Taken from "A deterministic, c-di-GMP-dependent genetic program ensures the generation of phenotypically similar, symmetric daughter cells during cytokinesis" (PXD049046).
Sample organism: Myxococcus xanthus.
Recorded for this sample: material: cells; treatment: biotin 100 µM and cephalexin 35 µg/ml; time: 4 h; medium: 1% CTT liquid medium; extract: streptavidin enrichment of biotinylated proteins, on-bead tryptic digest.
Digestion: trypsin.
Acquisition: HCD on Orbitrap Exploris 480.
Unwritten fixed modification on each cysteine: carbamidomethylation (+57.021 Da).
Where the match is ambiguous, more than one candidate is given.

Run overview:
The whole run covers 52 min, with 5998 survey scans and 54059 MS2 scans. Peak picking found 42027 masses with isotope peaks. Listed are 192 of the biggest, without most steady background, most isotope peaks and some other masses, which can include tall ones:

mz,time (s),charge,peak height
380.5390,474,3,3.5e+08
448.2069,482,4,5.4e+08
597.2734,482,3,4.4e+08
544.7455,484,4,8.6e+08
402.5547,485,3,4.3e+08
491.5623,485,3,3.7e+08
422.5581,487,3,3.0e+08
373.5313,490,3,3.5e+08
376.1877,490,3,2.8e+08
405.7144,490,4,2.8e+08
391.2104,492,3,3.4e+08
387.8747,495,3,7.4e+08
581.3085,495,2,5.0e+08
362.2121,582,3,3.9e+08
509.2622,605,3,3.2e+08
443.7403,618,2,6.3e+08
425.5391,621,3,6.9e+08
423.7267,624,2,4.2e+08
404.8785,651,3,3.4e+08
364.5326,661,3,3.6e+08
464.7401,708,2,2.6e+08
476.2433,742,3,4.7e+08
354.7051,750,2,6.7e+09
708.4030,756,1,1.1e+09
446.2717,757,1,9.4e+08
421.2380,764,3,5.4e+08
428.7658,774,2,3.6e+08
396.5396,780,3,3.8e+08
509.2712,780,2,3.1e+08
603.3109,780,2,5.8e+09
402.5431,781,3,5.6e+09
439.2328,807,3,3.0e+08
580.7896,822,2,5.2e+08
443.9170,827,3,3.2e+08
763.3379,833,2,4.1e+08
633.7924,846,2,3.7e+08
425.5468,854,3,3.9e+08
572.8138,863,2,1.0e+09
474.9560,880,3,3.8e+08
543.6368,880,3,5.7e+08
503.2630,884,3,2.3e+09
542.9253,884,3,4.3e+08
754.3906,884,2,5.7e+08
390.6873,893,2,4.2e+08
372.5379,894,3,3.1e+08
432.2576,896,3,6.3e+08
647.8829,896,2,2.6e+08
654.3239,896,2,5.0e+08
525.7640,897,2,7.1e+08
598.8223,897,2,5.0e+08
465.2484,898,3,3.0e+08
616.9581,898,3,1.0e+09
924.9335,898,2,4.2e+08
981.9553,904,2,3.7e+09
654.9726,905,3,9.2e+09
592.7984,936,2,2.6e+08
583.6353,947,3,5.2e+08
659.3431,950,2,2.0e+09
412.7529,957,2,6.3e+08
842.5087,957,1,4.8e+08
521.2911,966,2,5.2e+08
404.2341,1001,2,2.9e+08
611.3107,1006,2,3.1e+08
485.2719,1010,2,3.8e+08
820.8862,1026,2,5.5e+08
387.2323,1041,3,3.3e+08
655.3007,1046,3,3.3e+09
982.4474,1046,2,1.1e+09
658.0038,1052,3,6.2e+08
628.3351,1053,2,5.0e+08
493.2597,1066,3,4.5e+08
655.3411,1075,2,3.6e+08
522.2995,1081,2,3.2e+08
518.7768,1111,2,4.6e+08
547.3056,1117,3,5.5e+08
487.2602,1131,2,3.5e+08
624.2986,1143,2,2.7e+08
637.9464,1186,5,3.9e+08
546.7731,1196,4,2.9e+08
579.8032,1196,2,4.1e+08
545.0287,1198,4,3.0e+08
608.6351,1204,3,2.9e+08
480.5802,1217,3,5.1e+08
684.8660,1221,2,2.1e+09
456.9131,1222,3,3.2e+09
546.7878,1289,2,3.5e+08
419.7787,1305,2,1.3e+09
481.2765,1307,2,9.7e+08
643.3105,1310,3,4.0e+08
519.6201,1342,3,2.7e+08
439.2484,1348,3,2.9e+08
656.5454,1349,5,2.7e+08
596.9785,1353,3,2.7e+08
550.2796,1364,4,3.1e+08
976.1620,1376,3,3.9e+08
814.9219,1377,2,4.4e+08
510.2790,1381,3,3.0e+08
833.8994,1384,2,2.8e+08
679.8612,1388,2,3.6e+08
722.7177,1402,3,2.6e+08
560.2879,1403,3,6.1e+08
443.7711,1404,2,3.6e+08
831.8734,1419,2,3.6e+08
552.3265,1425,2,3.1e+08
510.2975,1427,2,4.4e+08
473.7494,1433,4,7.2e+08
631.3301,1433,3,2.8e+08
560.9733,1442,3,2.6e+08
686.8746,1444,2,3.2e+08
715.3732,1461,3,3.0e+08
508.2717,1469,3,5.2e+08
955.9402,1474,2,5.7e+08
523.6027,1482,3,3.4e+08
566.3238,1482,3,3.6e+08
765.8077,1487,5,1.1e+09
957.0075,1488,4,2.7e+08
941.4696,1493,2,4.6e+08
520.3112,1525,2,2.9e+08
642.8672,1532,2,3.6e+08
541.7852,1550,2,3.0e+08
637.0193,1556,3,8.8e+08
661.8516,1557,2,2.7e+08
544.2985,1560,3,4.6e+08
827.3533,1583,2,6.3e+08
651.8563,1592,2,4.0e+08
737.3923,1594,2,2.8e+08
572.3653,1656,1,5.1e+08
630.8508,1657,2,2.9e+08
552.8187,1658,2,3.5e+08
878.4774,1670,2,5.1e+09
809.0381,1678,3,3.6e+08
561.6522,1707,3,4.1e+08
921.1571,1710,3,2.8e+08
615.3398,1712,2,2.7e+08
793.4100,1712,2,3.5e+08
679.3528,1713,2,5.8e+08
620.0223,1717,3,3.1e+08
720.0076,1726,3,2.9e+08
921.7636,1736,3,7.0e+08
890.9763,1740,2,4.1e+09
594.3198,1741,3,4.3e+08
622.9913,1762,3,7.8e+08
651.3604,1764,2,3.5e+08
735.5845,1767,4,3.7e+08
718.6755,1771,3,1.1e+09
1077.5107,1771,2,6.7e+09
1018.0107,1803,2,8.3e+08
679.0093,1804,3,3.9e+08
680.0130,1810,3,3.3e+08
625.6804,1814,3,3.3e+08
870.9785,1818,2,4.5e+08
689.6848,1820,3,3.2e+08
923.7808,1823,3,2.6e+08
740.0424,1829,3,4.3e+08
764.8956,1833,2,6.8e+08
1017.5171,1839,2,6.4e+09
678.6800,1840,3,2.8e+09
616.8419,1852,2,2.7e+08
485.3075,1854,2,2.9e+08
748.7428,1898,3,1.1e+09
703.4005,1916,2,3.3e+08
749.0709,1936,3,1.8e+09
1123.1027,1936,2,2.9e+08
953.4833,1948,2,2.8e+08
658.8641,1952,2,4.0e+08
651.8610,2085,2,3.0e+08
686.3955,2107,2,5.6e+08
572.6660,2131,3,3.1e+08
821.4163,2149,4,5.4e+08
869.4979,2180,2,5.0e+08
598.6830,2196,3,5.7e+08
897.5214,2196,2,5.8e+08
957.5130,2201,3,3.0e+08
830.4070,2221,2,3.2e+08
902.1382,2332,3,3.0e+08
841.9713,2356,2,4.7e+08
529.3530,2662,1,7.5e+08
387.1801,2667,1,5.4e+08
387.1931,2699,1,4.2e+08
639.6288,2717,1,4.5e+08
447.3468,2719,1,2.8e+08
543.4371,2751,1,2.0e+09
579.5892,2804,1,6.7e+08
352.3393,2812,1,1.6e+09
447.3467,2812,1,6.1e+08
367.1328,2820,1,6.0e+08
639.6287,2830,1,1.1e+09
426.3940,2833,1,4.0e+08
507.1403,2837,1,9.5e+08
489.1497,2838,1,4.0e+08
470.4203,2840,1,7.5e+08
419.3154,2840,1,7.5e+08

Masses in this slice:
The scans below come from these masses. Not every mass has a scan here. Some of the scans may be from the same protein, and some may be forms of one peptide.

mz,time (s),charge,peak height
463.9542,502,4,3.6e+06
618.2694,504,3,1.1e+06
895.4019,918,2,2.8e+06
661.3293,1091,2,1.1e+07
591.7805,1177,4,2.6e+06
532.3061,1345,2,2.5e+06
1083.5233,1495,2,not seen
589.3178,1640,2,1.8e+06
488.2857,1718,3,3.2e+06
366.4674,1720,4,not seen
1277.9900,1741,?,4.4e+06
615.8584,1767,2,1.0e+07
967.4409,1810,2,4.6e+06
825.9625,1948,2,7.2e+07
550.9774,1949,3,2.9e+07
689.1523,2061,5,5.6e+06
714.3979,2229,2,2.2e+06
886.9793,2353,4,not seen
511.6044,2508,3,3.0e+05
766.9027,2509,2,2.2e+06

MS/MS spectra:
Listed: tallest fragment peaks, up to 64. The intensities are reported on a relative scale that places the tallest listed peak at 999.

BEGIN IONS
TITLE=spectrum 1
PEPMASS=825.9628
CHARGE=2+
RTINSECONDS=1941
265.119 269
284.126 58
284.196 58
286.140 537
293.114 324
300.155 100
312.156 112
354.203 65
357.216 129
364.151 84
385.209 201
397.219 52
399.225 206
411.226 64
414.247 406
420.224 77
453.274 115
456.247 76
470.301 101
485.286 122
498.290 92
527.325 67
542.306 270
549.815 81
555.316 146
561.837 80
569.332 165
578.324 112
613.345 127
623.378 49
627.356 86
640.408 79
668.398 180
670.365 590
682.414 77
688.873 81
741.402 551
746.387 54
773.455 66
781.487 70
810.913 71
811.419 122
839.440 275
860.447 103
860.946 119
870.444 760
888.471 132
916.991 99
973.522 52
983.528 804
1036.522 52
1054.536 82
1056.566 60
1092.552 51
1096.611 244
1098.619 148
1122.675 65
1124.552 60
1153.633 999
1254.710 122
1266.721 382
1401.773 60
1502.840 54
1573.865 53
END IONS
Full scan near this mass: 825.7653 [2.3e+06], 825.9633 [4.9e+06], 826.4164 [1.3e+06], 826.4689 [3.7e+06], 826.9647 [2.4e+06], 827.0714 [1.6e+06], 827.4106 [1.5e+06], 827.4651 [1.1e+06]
Peak assignments: 414.247 (y4), 485.286 (y5), 542.306 (y6), 613.345 (y7), 670.365 (y8), 741.402 (y9), 870.444 (y10), 983.528 (y11), 1096.611 (y12), 1153.633 (y13), 1266.721 (y14), 286.140 (b3), 385.209 (b4), 498.290 (b5), 555.316 (b6), 668.398 (b7), 781.487 (b8), 397.219 (y4-NH3), 357.216 (a4), 470.301 (a5), 640.408 (a7), 284.196 (internal LGL), 399.225 (internal GEVL)
Proposed peptides:
#1 VGEVLGLLEAGAGAPAAR (confidence 0.90)

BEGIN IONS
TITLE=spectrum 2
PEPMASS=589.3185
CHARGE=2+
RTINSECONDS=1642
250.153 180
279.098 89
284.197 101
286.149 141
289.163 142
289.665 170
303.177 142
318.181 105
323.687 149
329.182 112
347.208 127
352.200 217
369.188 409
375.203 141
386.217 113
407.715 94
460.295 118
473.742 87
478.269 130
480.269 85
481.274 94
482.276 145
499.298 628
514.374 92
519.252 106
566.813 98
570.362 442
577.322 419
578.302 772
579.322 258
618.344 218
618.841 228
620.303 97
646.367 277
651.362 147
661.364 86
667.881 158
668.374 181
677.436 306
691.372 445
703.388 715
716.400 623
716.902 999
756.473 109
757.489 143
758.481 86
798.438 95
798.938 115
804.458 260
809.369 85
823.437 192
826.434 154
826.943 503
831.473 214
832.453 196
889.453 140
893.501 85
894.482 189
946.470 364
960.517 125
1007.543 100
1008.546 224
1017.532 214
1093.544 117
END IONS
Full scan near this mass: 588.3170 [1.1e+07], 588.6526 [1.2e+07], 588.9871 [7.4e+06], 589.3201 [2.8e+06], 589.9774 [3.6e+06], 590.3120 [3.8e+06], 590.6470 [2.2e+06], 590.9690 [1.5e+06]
Peak assignments: -
Proposed peptides: unidentified

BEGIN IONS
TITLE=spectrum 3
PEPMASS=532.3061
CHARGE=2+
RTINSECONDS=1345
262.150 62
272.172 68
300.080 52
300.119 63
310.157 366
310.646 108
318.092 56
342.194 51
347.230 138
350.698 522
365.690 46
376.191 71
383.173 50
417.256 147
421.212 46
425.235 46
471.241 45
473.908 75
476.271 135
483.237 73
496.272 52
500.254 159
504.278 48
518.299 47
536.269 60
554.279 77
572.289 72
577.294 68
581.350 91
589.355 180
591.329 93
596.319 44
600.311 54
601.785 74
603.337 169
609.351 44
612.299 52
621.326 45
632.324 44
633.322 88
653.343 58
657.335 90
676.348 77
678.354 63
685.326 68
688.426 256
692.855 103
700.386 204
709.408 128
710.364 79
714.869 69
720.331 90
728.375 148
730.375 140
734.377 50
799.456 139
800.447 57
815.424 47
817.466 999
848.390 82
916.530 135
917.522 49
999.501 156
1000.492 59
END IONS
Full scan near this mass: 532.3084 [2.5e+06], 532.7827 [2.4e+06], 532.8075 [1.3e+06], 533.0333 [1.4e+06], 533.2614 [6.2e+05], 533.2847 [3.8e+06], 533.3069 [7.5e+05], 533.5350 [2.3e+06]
Peak assignments: 347.230 (y3), 476.271 (y4), 589.355 (y5), 688.426 (y6), 817.466 (y7), 916.530 (y8), 376.191 (b3), 799.456 (y7-H2O), 800.447 (y7-NH3)
Proposed peptides:
#1 FVEVLETVK (confidence 0.99)

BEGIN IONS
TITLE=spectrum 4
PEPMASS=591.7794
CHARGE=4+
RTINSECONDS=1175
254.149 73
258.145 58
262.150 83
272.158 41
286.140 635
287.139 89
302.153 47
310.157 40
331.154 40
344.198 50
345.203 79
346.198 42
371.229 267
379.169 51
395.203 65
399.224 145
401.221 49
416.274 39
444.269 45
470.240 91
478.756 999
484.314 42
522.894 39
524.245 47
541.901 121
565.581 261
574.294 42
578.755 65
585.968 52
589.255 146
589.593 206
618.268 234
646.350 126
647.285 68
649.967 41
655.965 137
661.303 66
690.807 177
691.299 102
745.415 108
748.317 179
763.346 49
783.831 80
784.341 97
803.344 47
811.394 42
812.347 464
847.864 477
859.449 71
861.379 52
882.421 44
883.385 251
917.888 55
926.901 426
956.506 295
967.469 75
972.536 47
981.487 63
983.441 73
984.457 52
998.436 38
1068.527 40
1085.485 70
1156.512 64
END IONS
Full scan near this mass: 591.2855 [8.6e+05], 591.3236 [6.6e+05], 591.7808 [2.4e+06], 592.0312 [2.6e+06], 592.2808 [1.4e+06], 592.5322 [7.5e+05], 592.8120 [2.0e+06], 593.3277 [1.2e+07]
Peak assignments: 395.203 (y3), 524.245 (y4), 661.303 (y5), 331.154 (y5(2+)), 861.379 (y7), 998.436 (y8), 1085.485 (y9), 1156.512 (y10), 578.755 (y10(2+)), 647.285 (y11(2+)), 690.807 (y12(2+)), 748.317 (y13(2+)), 783.831 (y14(2+)), 522.894 (y14(3+)), 812.347 (y15(2+)), 541.901 (y15(3+)), 847.864 (y16(2+)), 565.581 (y16(3+)), 883.385 (y17(2+)), 589.255 (y17(3+)), 926.901 (y18(2+)), 618.268 (y18(3+)), 983.441 (y19(2+)), 655.965 (y19(3+)), 286.140 (b3), 399.224 (b4), 803.344 (y15-H2O(2+)), 917.888 (y18-H2O(2+)), 258.145 (a3), 371.229 (a4), 254.149 (internal LSA-H2O), 272.158 (internal LSA), 589.593 (y17(3+) iso1)
Proposed peptides:
#1 LGDILSAAGADSHASHAEHEGYR (confidence 0.99)

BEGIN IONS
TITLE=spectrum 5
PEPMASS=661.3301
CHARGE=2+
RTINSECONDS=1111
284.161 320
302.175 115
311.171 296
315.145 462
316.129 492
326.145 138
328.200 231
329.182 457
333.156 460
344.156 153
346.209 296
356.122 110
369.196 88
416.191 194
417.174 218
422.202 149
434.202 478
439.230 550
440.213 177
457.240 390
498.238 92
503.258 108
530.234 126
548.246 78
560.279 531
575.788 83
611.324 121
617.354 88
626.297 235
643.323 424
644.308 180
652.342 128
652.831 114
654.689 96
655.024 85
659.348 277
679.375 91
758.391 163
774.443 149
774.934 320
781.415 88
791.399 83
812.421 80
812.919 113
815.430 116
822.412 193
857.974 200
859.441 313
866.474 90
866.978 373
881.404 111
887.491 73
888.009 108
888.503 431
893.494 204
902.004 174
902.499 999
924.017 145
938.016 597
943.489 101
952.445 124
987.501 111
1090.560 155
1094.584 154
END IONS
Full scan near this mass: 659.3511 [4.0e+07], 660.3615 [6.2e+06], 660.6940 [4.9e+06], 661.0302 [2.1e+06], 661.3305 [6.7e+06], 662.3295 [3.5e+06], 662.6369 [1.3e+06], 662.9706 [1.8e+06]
Peak assignments: -
Proposed peptides: unidentified

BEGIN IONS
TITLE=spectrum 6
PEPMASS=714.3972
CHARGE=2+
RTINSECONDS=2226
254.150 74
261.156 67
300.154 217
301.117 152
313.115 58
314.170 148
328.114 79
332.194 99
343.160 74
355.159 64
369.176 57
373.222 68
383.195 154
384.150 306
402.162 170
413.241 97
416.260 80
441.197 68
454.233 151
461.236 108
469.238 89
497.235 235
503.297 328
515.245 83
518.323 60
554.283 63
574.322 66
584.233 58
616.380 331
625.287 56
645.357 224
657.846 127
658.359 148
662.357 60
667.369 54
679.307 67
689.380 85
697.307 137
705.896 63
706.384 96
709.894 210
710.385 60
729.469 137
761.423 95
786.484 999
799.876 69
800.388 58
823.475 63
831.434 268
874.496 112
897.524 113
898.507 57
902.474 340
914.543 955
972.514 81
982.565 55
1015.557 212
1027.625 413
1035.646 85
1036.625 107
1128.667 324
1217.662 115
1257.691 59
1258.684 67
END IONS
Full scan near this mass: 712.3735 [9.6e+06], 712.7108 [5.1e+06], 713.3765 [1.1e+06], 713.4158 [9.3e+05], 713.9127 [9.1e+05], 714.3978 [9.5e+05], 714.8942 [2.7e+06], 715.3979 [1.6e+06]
Peak assignments: 261.156 (y3), 332.194 (y4), 461.236 (y5), 574.322 (y6), 645.357 (y7), 831.434 (y8), 902.474 (y9), 1015.557 (y10), 1257.691 (y12), 300.154 (b3), 413.241 (b4), 705.896 (parent-NH3(2+)), 1258.684 (y12 iso1)
Proposed peptides:
#1 VAELLAWAIEAGGK (confidence 0.99)

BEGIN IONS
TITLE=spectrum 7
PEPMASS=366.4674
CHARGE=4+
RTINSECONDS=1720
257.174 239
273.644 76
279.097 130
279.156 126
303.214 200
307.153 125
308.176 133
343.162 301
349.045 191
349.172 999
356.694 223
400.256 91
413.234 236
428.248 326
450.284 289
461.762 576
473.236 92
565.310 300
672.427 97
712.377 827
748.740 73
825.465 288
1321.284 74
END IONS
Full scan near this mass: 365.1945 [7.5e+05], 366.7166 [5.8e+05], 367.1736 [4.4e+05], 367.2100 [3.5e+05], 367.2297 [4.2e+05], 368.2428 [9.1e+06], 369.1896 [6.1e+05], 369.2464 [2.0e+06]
Peak assignments: 303.214 (y2), 450.284 (y3), 565.310 (y4), 712.377 (y5), 356.694 (y5(2+)), 825.465 (y6), 413.234 (y6(2+)), 461.762 (y7(2+)), 308.176 (y7(3+)), 428.248 (b4), 400.256 (a4), 473.236 (internal PLFD)
Proposed peptides:
#1 LKGELPLFDFKR (confidence 0.99)

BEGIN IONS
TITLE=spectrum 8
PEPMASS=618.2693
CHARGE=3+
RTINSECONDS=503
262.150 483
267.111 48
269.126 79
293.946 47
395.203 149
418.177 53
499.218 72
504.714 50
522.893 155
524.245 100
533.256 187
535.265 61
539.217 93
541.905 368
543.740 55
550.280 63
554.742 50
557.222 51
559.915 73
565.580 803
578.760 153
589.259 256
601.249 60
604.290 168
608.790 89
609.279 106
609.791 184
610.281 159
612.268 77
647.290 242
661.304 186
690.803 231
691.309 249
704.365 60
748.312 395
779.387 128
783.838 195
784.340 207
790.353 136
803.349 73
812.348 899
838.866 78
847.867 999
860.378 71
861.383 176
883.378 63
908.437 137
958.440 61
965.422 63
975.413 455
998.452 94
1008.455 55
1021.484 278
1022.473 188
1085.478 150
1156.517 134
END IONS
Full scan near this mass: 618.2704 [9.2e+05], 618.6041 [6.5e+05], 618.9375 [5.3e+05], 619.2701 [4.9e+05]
Relative to scan 4, the neutral mass is about 511.30 Da lighter. The peaks in common include scan 4's y13(2+), y14(2+), y15(2+), y15(3+), y16(2+), y16(3+), y17(2+) and y17(3+).
Peak assignments: 395.203 (y3), 524.245 (y4), 661.304 (y5), 790.353 (y6), 861.383 (y7), 998.452 (y8), 1085.478 (y9), 1156.517 (y10), 578.760 (y10(2+)), 647.290 (y11(2+)), 690.803 (y12(2+)), 748.312 (y13(2+)), 783.838 (y14(2+)), 812.348 (y15(2+)), 541.905 (y15(3+)), 847.867 (y16(2+)), 565.580 (y16(3+)), 883.378 (y17(2+)), 589.259 (y17(3+)), 803.349 (y15-H2O(2+)), 838.866 (y16-H2O(2+)), 269.126 (b4-H2O), 612.268 (parent-H2O(3+)), 691.309 (y12(2+) iso1), 784.340 (y14(2+) iso1)
Proposed peptides:
#1 SAAGADSHASHAEHEGYR (confidence 0.99)

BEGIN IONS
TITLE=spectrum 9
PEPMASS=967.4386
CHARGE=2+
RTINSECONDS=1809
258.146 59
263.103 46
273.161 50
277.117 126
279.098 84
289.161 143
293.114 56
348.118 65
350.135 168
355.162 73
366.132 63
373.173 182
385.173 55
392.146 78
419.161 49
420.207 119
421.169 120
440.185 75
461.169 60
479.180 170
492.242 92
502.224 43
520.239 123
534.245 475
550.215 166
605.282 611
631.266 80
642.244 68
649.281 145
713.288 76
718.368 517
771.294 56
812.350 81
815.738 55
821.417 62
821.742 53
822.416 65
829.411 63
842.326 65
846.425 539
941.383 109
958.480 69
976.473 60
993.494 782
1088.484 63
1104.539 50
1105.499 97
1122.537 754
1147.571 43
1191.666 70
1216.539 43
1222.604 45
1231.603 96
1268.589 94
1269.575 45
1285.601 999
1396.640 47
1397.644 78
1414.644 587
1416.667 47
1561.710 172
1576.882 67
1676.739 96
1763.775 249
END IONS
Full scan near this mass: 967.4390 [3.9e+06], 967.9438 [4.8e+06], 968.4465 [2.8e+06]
Peak assignments: 289.161 (y2), 420.207 (y3), 534.245 (y4), 605.282 (y5), 718.368 (y6), 846.425 (y7), 993.494 (y8), 1122.537 (y9), 1285.601 (y10), 1414.644 (y11), 1561.710 (y12), 1676.739 (y13), 1763.775 (y14), 258.146 (b3), 373.173 (b4), 520.239 (b5), 649.281 (b6), 812.350 (b7), 941.383 (b8), 976.473 (y8-NH3), 1104.539 (y9-H2O), 1105.499 (y9-NH3), 1396.640 (y11-H2O), 355.162 (b4-H2O), 502.224 (b5-H2O), 631.266 (b6-H2O), 492.242 (a5), 263.103 (internal DF), 277.117 (internal FE), 293.114 (internal EY), 350.135 (internal SDF), 392.146 (internal DFE), 440.185 (internal FEY), 479.180 (internal SDFE), 1397.644 (y11-H2O iso1)
Proposed peptides:
#1 AVSDFEYEFQLANMNR (confidence 0.99)

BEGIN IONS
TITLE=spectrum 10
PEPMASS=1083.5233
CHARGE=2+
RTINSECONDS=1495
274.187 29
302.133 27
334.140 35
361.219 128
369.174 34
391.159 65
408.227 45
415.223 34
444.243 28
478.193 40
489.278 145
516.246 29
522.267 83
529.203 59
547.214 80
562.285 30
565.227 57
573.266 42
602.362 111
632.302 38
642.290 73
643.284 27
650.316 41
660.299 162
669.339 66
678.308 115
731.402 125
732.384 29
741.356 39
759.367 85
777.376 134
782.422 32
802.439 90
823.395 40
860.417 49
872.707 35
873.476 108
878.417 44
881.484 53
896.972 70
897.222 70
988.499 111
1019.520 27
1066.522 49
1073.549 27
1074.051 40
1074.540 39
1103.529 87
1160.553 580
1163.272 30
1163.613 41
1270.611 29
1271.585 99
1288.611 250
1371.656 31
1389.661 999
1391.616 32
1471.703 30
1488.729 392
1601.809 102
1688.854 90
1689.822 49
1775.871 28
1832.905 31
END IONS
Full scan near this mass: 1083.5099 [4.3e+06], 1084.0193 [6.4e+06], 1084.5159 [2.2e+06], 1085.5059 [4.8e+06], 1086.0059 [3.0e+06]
Peak assignments: 274.187 (y2), 361.219 (y3), 489.278 (y4), 602.362 (y5), 731.402 (y6), 802.439 (y7), 873.476 (y8), 988.499 (y9), 1103.529 (y10), 1160.553 (y11), 1288.611 (y12), 1389.661 (y13), 1488.729 (y14), 1601.809 (y15), 1688.854 (y16), 1775.871 (y17), 1832.905 (y18), 334.140 (b3), 391.159 (b4), 478.193 (b5), 565.227 (b6), 678.308 (b7), 777.376 (b8), 878.417 (b9), 1270.611 (y12-H2O), 1271.585 (y12-NH3), 1371.656 (y13-H2O), 1471.703 (y14-NH3), 547.214 (b6-H2O), 660.299 (b7-H2O), 759.367 (b8-H2O), 860.417 (b9-H2O), 650.316 (a7)
Proposed peptides:
#1 DAFGSSLVTQGDDAAELQSVR (confidence 0.50)
#2 DAFGSSLVTQGDDAAEIQSVR (confidence 0.50)

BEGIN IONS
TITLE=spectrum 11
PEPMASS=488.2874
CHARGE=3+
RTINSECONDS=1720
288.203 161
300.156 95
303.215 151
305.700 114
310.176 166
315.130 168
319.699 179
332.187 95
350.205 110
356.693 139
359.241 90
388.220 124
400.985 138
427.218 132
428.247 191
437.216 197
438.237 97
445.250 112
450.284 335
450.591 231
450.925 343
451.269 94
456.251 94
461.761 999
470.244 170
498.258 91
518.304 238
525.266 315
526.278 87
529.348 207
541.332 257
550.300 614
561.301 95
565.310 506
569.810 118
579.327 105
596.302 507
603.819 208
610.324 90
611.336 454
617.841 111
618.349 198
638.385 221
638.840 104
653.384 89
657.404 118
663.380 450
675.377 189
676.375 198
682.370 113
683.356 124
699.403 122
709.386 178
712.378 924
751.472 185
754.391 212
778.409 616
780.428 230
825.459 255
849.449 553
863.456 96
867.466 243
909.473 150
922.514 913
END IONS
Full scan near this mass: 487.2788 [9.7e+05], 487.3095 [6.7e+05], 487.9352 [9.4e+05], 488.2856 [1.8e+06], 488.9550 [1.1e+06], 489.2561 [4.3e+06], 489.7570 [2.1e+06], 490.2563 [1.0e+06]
Same neutral mass as scan 7, in a different charge state and at about the same time. Shared peaks include that scan's b4, y2, y3, y4, y5, y5(2+), y6 and y7(2+).
Peak assignments: 303.215 (y2), 450.284 (y3), 565.310 (y4), 712.378 (y5), 356.693 (y5(2+)), 825.459 (y6), 922.514 (y7), 461.761 (y7(2+)), 518.304 (y8(2+)), 611.336 (y10(2+)), 675.377 (y11(2+)), 450.591 (y11(3+)), 428.247 (b4), 541.332 (b5), 638.385 (b6), 319.699 (b6(2+)), 751.472 (b7), 300.156 (internal GEL), 450.925 (y11(3+) iso1)
Proposed peptides:
#1 LKGELPLFDFKR (confidence 0.99)

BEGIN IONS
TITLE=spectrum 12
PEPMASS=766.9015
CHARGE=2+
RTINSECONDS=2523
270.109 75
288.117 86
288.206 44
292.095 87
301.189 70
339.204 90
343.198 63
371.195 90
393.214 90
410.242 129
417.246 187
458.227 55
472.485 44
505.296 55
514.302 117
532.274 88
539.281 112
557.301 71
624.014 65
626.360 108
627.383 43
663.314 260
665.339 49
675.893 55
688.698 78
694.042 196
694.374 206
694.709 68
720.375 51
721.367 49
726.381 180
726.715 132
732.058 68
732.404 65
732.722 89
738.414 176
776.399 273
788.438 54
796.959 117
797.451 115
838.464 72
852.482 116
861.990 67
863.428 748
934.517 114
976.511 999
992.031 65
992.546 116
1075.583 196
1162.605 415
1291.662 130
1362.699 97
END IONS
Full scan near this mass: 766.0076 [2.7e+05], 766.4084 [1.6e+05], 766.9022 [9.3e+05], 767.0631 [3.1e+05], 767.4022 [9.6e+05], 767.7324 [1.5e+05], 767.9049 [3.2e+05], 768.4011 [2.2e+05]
Peak assignments: 417.246 (y3), 532.274 (y4), 663.314 (y5), 776.399 (y6), 863.428 (y7), 976.511 (y8), 1075.583 (y9), 1162.605 (y10), 1291.662 (y11), 1362.699 (y12), 371.195 (b4), 458.227 (b5), 557.301 (b6), 539.281 (b6-H2O), 852.482 (b9-H2O), 343.198 (a4)
Proposed peptides:
#1 GLAESVLSLMDLER (confidence 0.99)

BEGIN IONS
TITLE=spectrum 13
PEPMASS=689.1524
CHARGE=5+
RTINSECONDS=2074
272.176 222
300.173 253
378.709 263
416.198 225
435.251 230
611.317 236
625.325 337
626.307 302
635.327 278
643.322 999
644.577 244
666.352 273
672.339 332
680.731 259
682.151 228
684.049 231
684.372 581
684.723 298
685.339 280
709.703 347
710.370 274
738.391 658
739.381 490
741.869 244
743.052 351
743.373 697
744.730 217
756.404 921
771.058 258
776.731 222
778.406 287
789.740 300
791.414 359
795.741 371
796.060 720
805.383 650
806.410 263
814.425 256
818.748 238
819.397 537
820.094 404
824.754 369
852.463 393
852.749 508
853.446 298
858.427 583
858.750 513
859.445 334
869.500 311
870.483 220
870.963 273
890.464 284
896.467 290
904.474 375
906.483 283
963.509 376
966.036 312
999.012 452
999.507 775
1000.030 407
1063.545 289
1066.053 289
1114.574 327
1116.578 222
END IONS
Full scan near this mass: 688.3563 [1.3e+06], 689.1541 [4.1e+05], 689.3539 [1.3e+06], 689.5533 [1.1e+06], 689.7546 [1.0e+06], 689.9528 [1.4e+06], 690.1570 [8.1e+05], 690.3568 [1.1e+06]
Peak assignments: -
Proposed peptides: not identified

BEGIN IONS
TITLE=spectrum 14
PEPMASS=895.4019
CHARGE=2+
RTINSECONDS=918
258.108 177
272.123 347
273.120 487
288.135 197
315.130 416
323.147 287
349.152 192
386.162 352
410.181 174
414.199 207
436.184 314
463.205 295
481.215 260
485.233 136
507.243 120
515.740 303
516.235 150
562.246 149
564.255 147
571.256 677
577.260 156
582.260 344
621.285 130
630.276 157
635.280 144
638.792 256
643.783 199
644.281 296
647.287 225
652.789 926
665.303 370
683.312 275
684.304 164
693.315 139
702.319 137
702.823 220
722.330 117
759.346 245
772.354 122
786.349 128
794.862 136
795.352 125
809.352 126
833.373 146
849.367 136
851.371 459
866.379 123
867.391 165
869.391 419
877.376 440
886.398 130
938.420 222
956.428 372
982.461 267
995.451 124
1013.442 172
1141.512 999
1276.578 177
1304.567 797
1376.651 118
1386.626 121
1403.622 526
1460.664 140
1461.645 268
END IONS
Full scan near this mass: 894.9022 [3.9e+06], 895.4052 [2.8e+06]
Peak assignments: -
Proposed peptides: unknown

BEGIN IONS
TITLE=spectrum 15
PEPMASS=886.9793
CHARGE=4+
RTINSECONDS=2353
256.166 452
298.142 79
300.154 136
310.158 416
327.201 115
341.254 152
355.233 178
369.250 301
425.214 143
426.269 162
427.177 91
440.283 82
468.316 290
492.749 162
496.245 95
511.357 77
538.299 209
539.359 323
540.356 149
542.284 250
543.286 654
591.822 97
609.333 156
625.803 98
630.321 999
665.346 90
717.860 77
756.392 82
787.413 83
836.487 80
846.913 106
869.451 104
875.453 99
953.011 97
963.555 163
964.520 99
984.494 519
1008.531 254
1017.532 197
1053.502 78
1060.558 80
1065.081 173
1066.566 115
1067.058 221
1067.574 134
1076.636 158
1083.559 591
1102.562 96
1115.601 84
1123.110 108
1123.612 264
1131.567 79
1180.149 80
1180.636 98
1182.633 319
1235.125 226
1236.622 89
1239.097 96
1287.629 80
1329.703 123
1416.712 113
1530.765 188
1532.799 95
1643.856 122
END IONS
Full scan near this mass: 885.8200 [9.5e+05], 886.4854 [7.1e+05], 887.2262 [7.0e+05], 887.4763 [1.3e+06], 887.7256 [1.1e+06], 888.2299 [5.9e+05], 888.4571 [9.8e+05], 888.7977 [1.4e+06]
Peak assignments: 543.286 (y5), 630.321 (y6), 984.494 (y7), 492.749 (y7(2+)), 1083.559 (y8), 542.284 (y8(2+)), 1182.633 (y9), 591.822 (y9(2+)), 1329.703 (y10), 665.346 (y10(2+)), 1416.712 (y11), 1530.765 (y12), 1643.856 (y13), 1235.125 (y21(2+)), 256.166 (b3), 369.250 (b4), 468.316 (b5), 539.359 (b6), 963.555 (b11), 1076.636 (b12), 341.254 (a4), 511.357 (a6), 298.142 (internal PEA), 355.233 (internal ALVA), 425.214 (internal PAGAQ), 538.299 (internal PAGAQL)
Proposed peptides:
#1 ALALVAPAGAQLPEAENTALLNSFVVK[Biotin]SPAEAR (confidence 0.40)

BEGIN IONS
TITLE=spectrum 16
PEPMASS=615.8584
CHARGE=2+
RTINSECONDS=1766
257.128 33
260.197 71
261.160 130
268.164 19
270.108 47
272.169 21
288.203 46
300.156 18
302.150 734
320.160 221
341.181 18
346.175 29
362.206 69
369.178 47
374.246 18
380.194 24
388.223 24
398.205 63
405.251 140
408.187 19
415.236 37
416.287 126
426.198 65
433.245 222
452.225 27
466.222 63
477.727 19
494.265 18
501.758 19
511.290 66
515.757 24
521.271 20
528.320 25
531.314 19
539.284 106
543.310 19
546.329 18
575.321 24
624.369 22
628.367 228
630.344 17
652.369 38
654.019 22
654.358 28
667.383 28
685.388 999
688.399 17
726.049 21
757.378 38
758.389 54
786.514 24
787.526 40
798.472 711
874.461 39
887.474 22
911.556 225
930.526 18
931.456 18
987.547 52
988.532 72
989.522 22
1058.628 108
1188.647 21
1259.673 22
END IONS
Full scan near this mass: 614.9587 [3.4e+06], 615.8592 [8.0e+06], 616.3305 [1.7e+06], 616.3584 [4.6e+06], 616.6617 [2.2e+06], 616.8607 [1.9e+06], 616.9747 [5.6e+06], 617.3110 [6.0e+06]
Peak assignments: 260.197 (y2), 416.287 (y4), 531.314 (y5), 628.367 (y6), 685.388 (y7), 798.472 (y8), 911.556 (y9), 1058.628 (y10), 320.160 (b3), 433.245 (b4), 546.329 (b5), 667.383 (y7-H2O), 302.150 (b3-H2O), 415.236 (b4-H2O), 528.320 (b5-H2O), 405.251 (a4), 261.160 (internal FL), 268.164 (internal IGP), 270.108 (internal GPD), 362.206 (internal TFL), 369.178 (internal PDGV), 374.246 (internal FLI)
Proposed peptides:
#1 ATFLIGPDGVLK (confidence 0.99)

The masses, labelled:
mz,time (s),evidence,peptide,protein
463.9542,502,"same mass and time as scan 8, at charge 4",SAAGADSHASHAEHEGYR,Response regulator (A0AAE6KQW3)
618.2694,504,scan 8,SAAGADSHASHAEHEGYR,Response regulator (A0AAE6KQW3)
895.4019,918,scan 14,no label,-
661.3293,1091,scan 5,no label,-
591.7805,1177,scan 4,LGDILSAAGADSHASHAEHEGYR,Response regulator (A0AAE6KQW3)
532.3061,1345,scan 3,FVEVLETVK,Response regulator (A0AAE6KQW3)
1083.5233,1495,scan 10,DAFGSSLVTQGDDAAELQSVR (I or L uncertain),FAD-binding FR-type domain-containing protein (Q1D1I7)
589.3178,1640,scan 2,no label,-
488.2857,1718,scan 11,LKGELPLFDFKR,FAD-binding FR-type domain-containing protein (Q1D1I7)
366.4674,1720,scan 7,LKGELPLFDFKR,FAD-binding FR-type domain-containing protein (Q1D1I7)
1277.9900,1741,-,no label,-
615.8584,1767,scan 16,ATFLIGPDGVLK,bcp
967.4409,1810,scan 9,AVSDFEYEFQLANMNR,coaD
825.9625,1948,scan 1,VGEVLGLLEAGAGAPAAR,-
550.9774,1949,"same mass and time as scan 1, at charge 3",VGEVLGLLEAGAGAPAAR,-
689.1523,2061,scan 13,no label,-
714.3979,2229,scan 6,VAELLAWAIEAGGK,DUF853 family protein (A0A7Y4IED8)
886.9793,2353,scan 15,ALALVAPAGAQLPEAENTALLNSFVVK[Biotin]SPAEAR (only a guess),"AB hydrolase-1 domain-containing protein (Q84FE8), if the peptide is right"
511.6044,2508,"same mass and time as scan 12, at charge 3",GLAESVLSLMDLER,FAD-binding FR-type domain-containing protein (Q1D1I7)
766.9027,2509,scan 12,GLAESVLSLMDLER,FAD-binding FR-type domain-containing protein (Q1D1I7)

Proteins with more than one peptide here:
- Scans 3, 4 and 8: 3 peptides of Response regulator (BHS09_05580, A0AAE6KQW3). These scans cover residues 100-122 and 235-243 of its 249 residues.
- Scans 7, 10, 11 and 12: 3 peptides of FAD-binding FR-type domain-containing protein (MXAN_5336, Q1D1I7). These scans cover residues 103-114, 162-175 and 211-231 of its 1259 residues.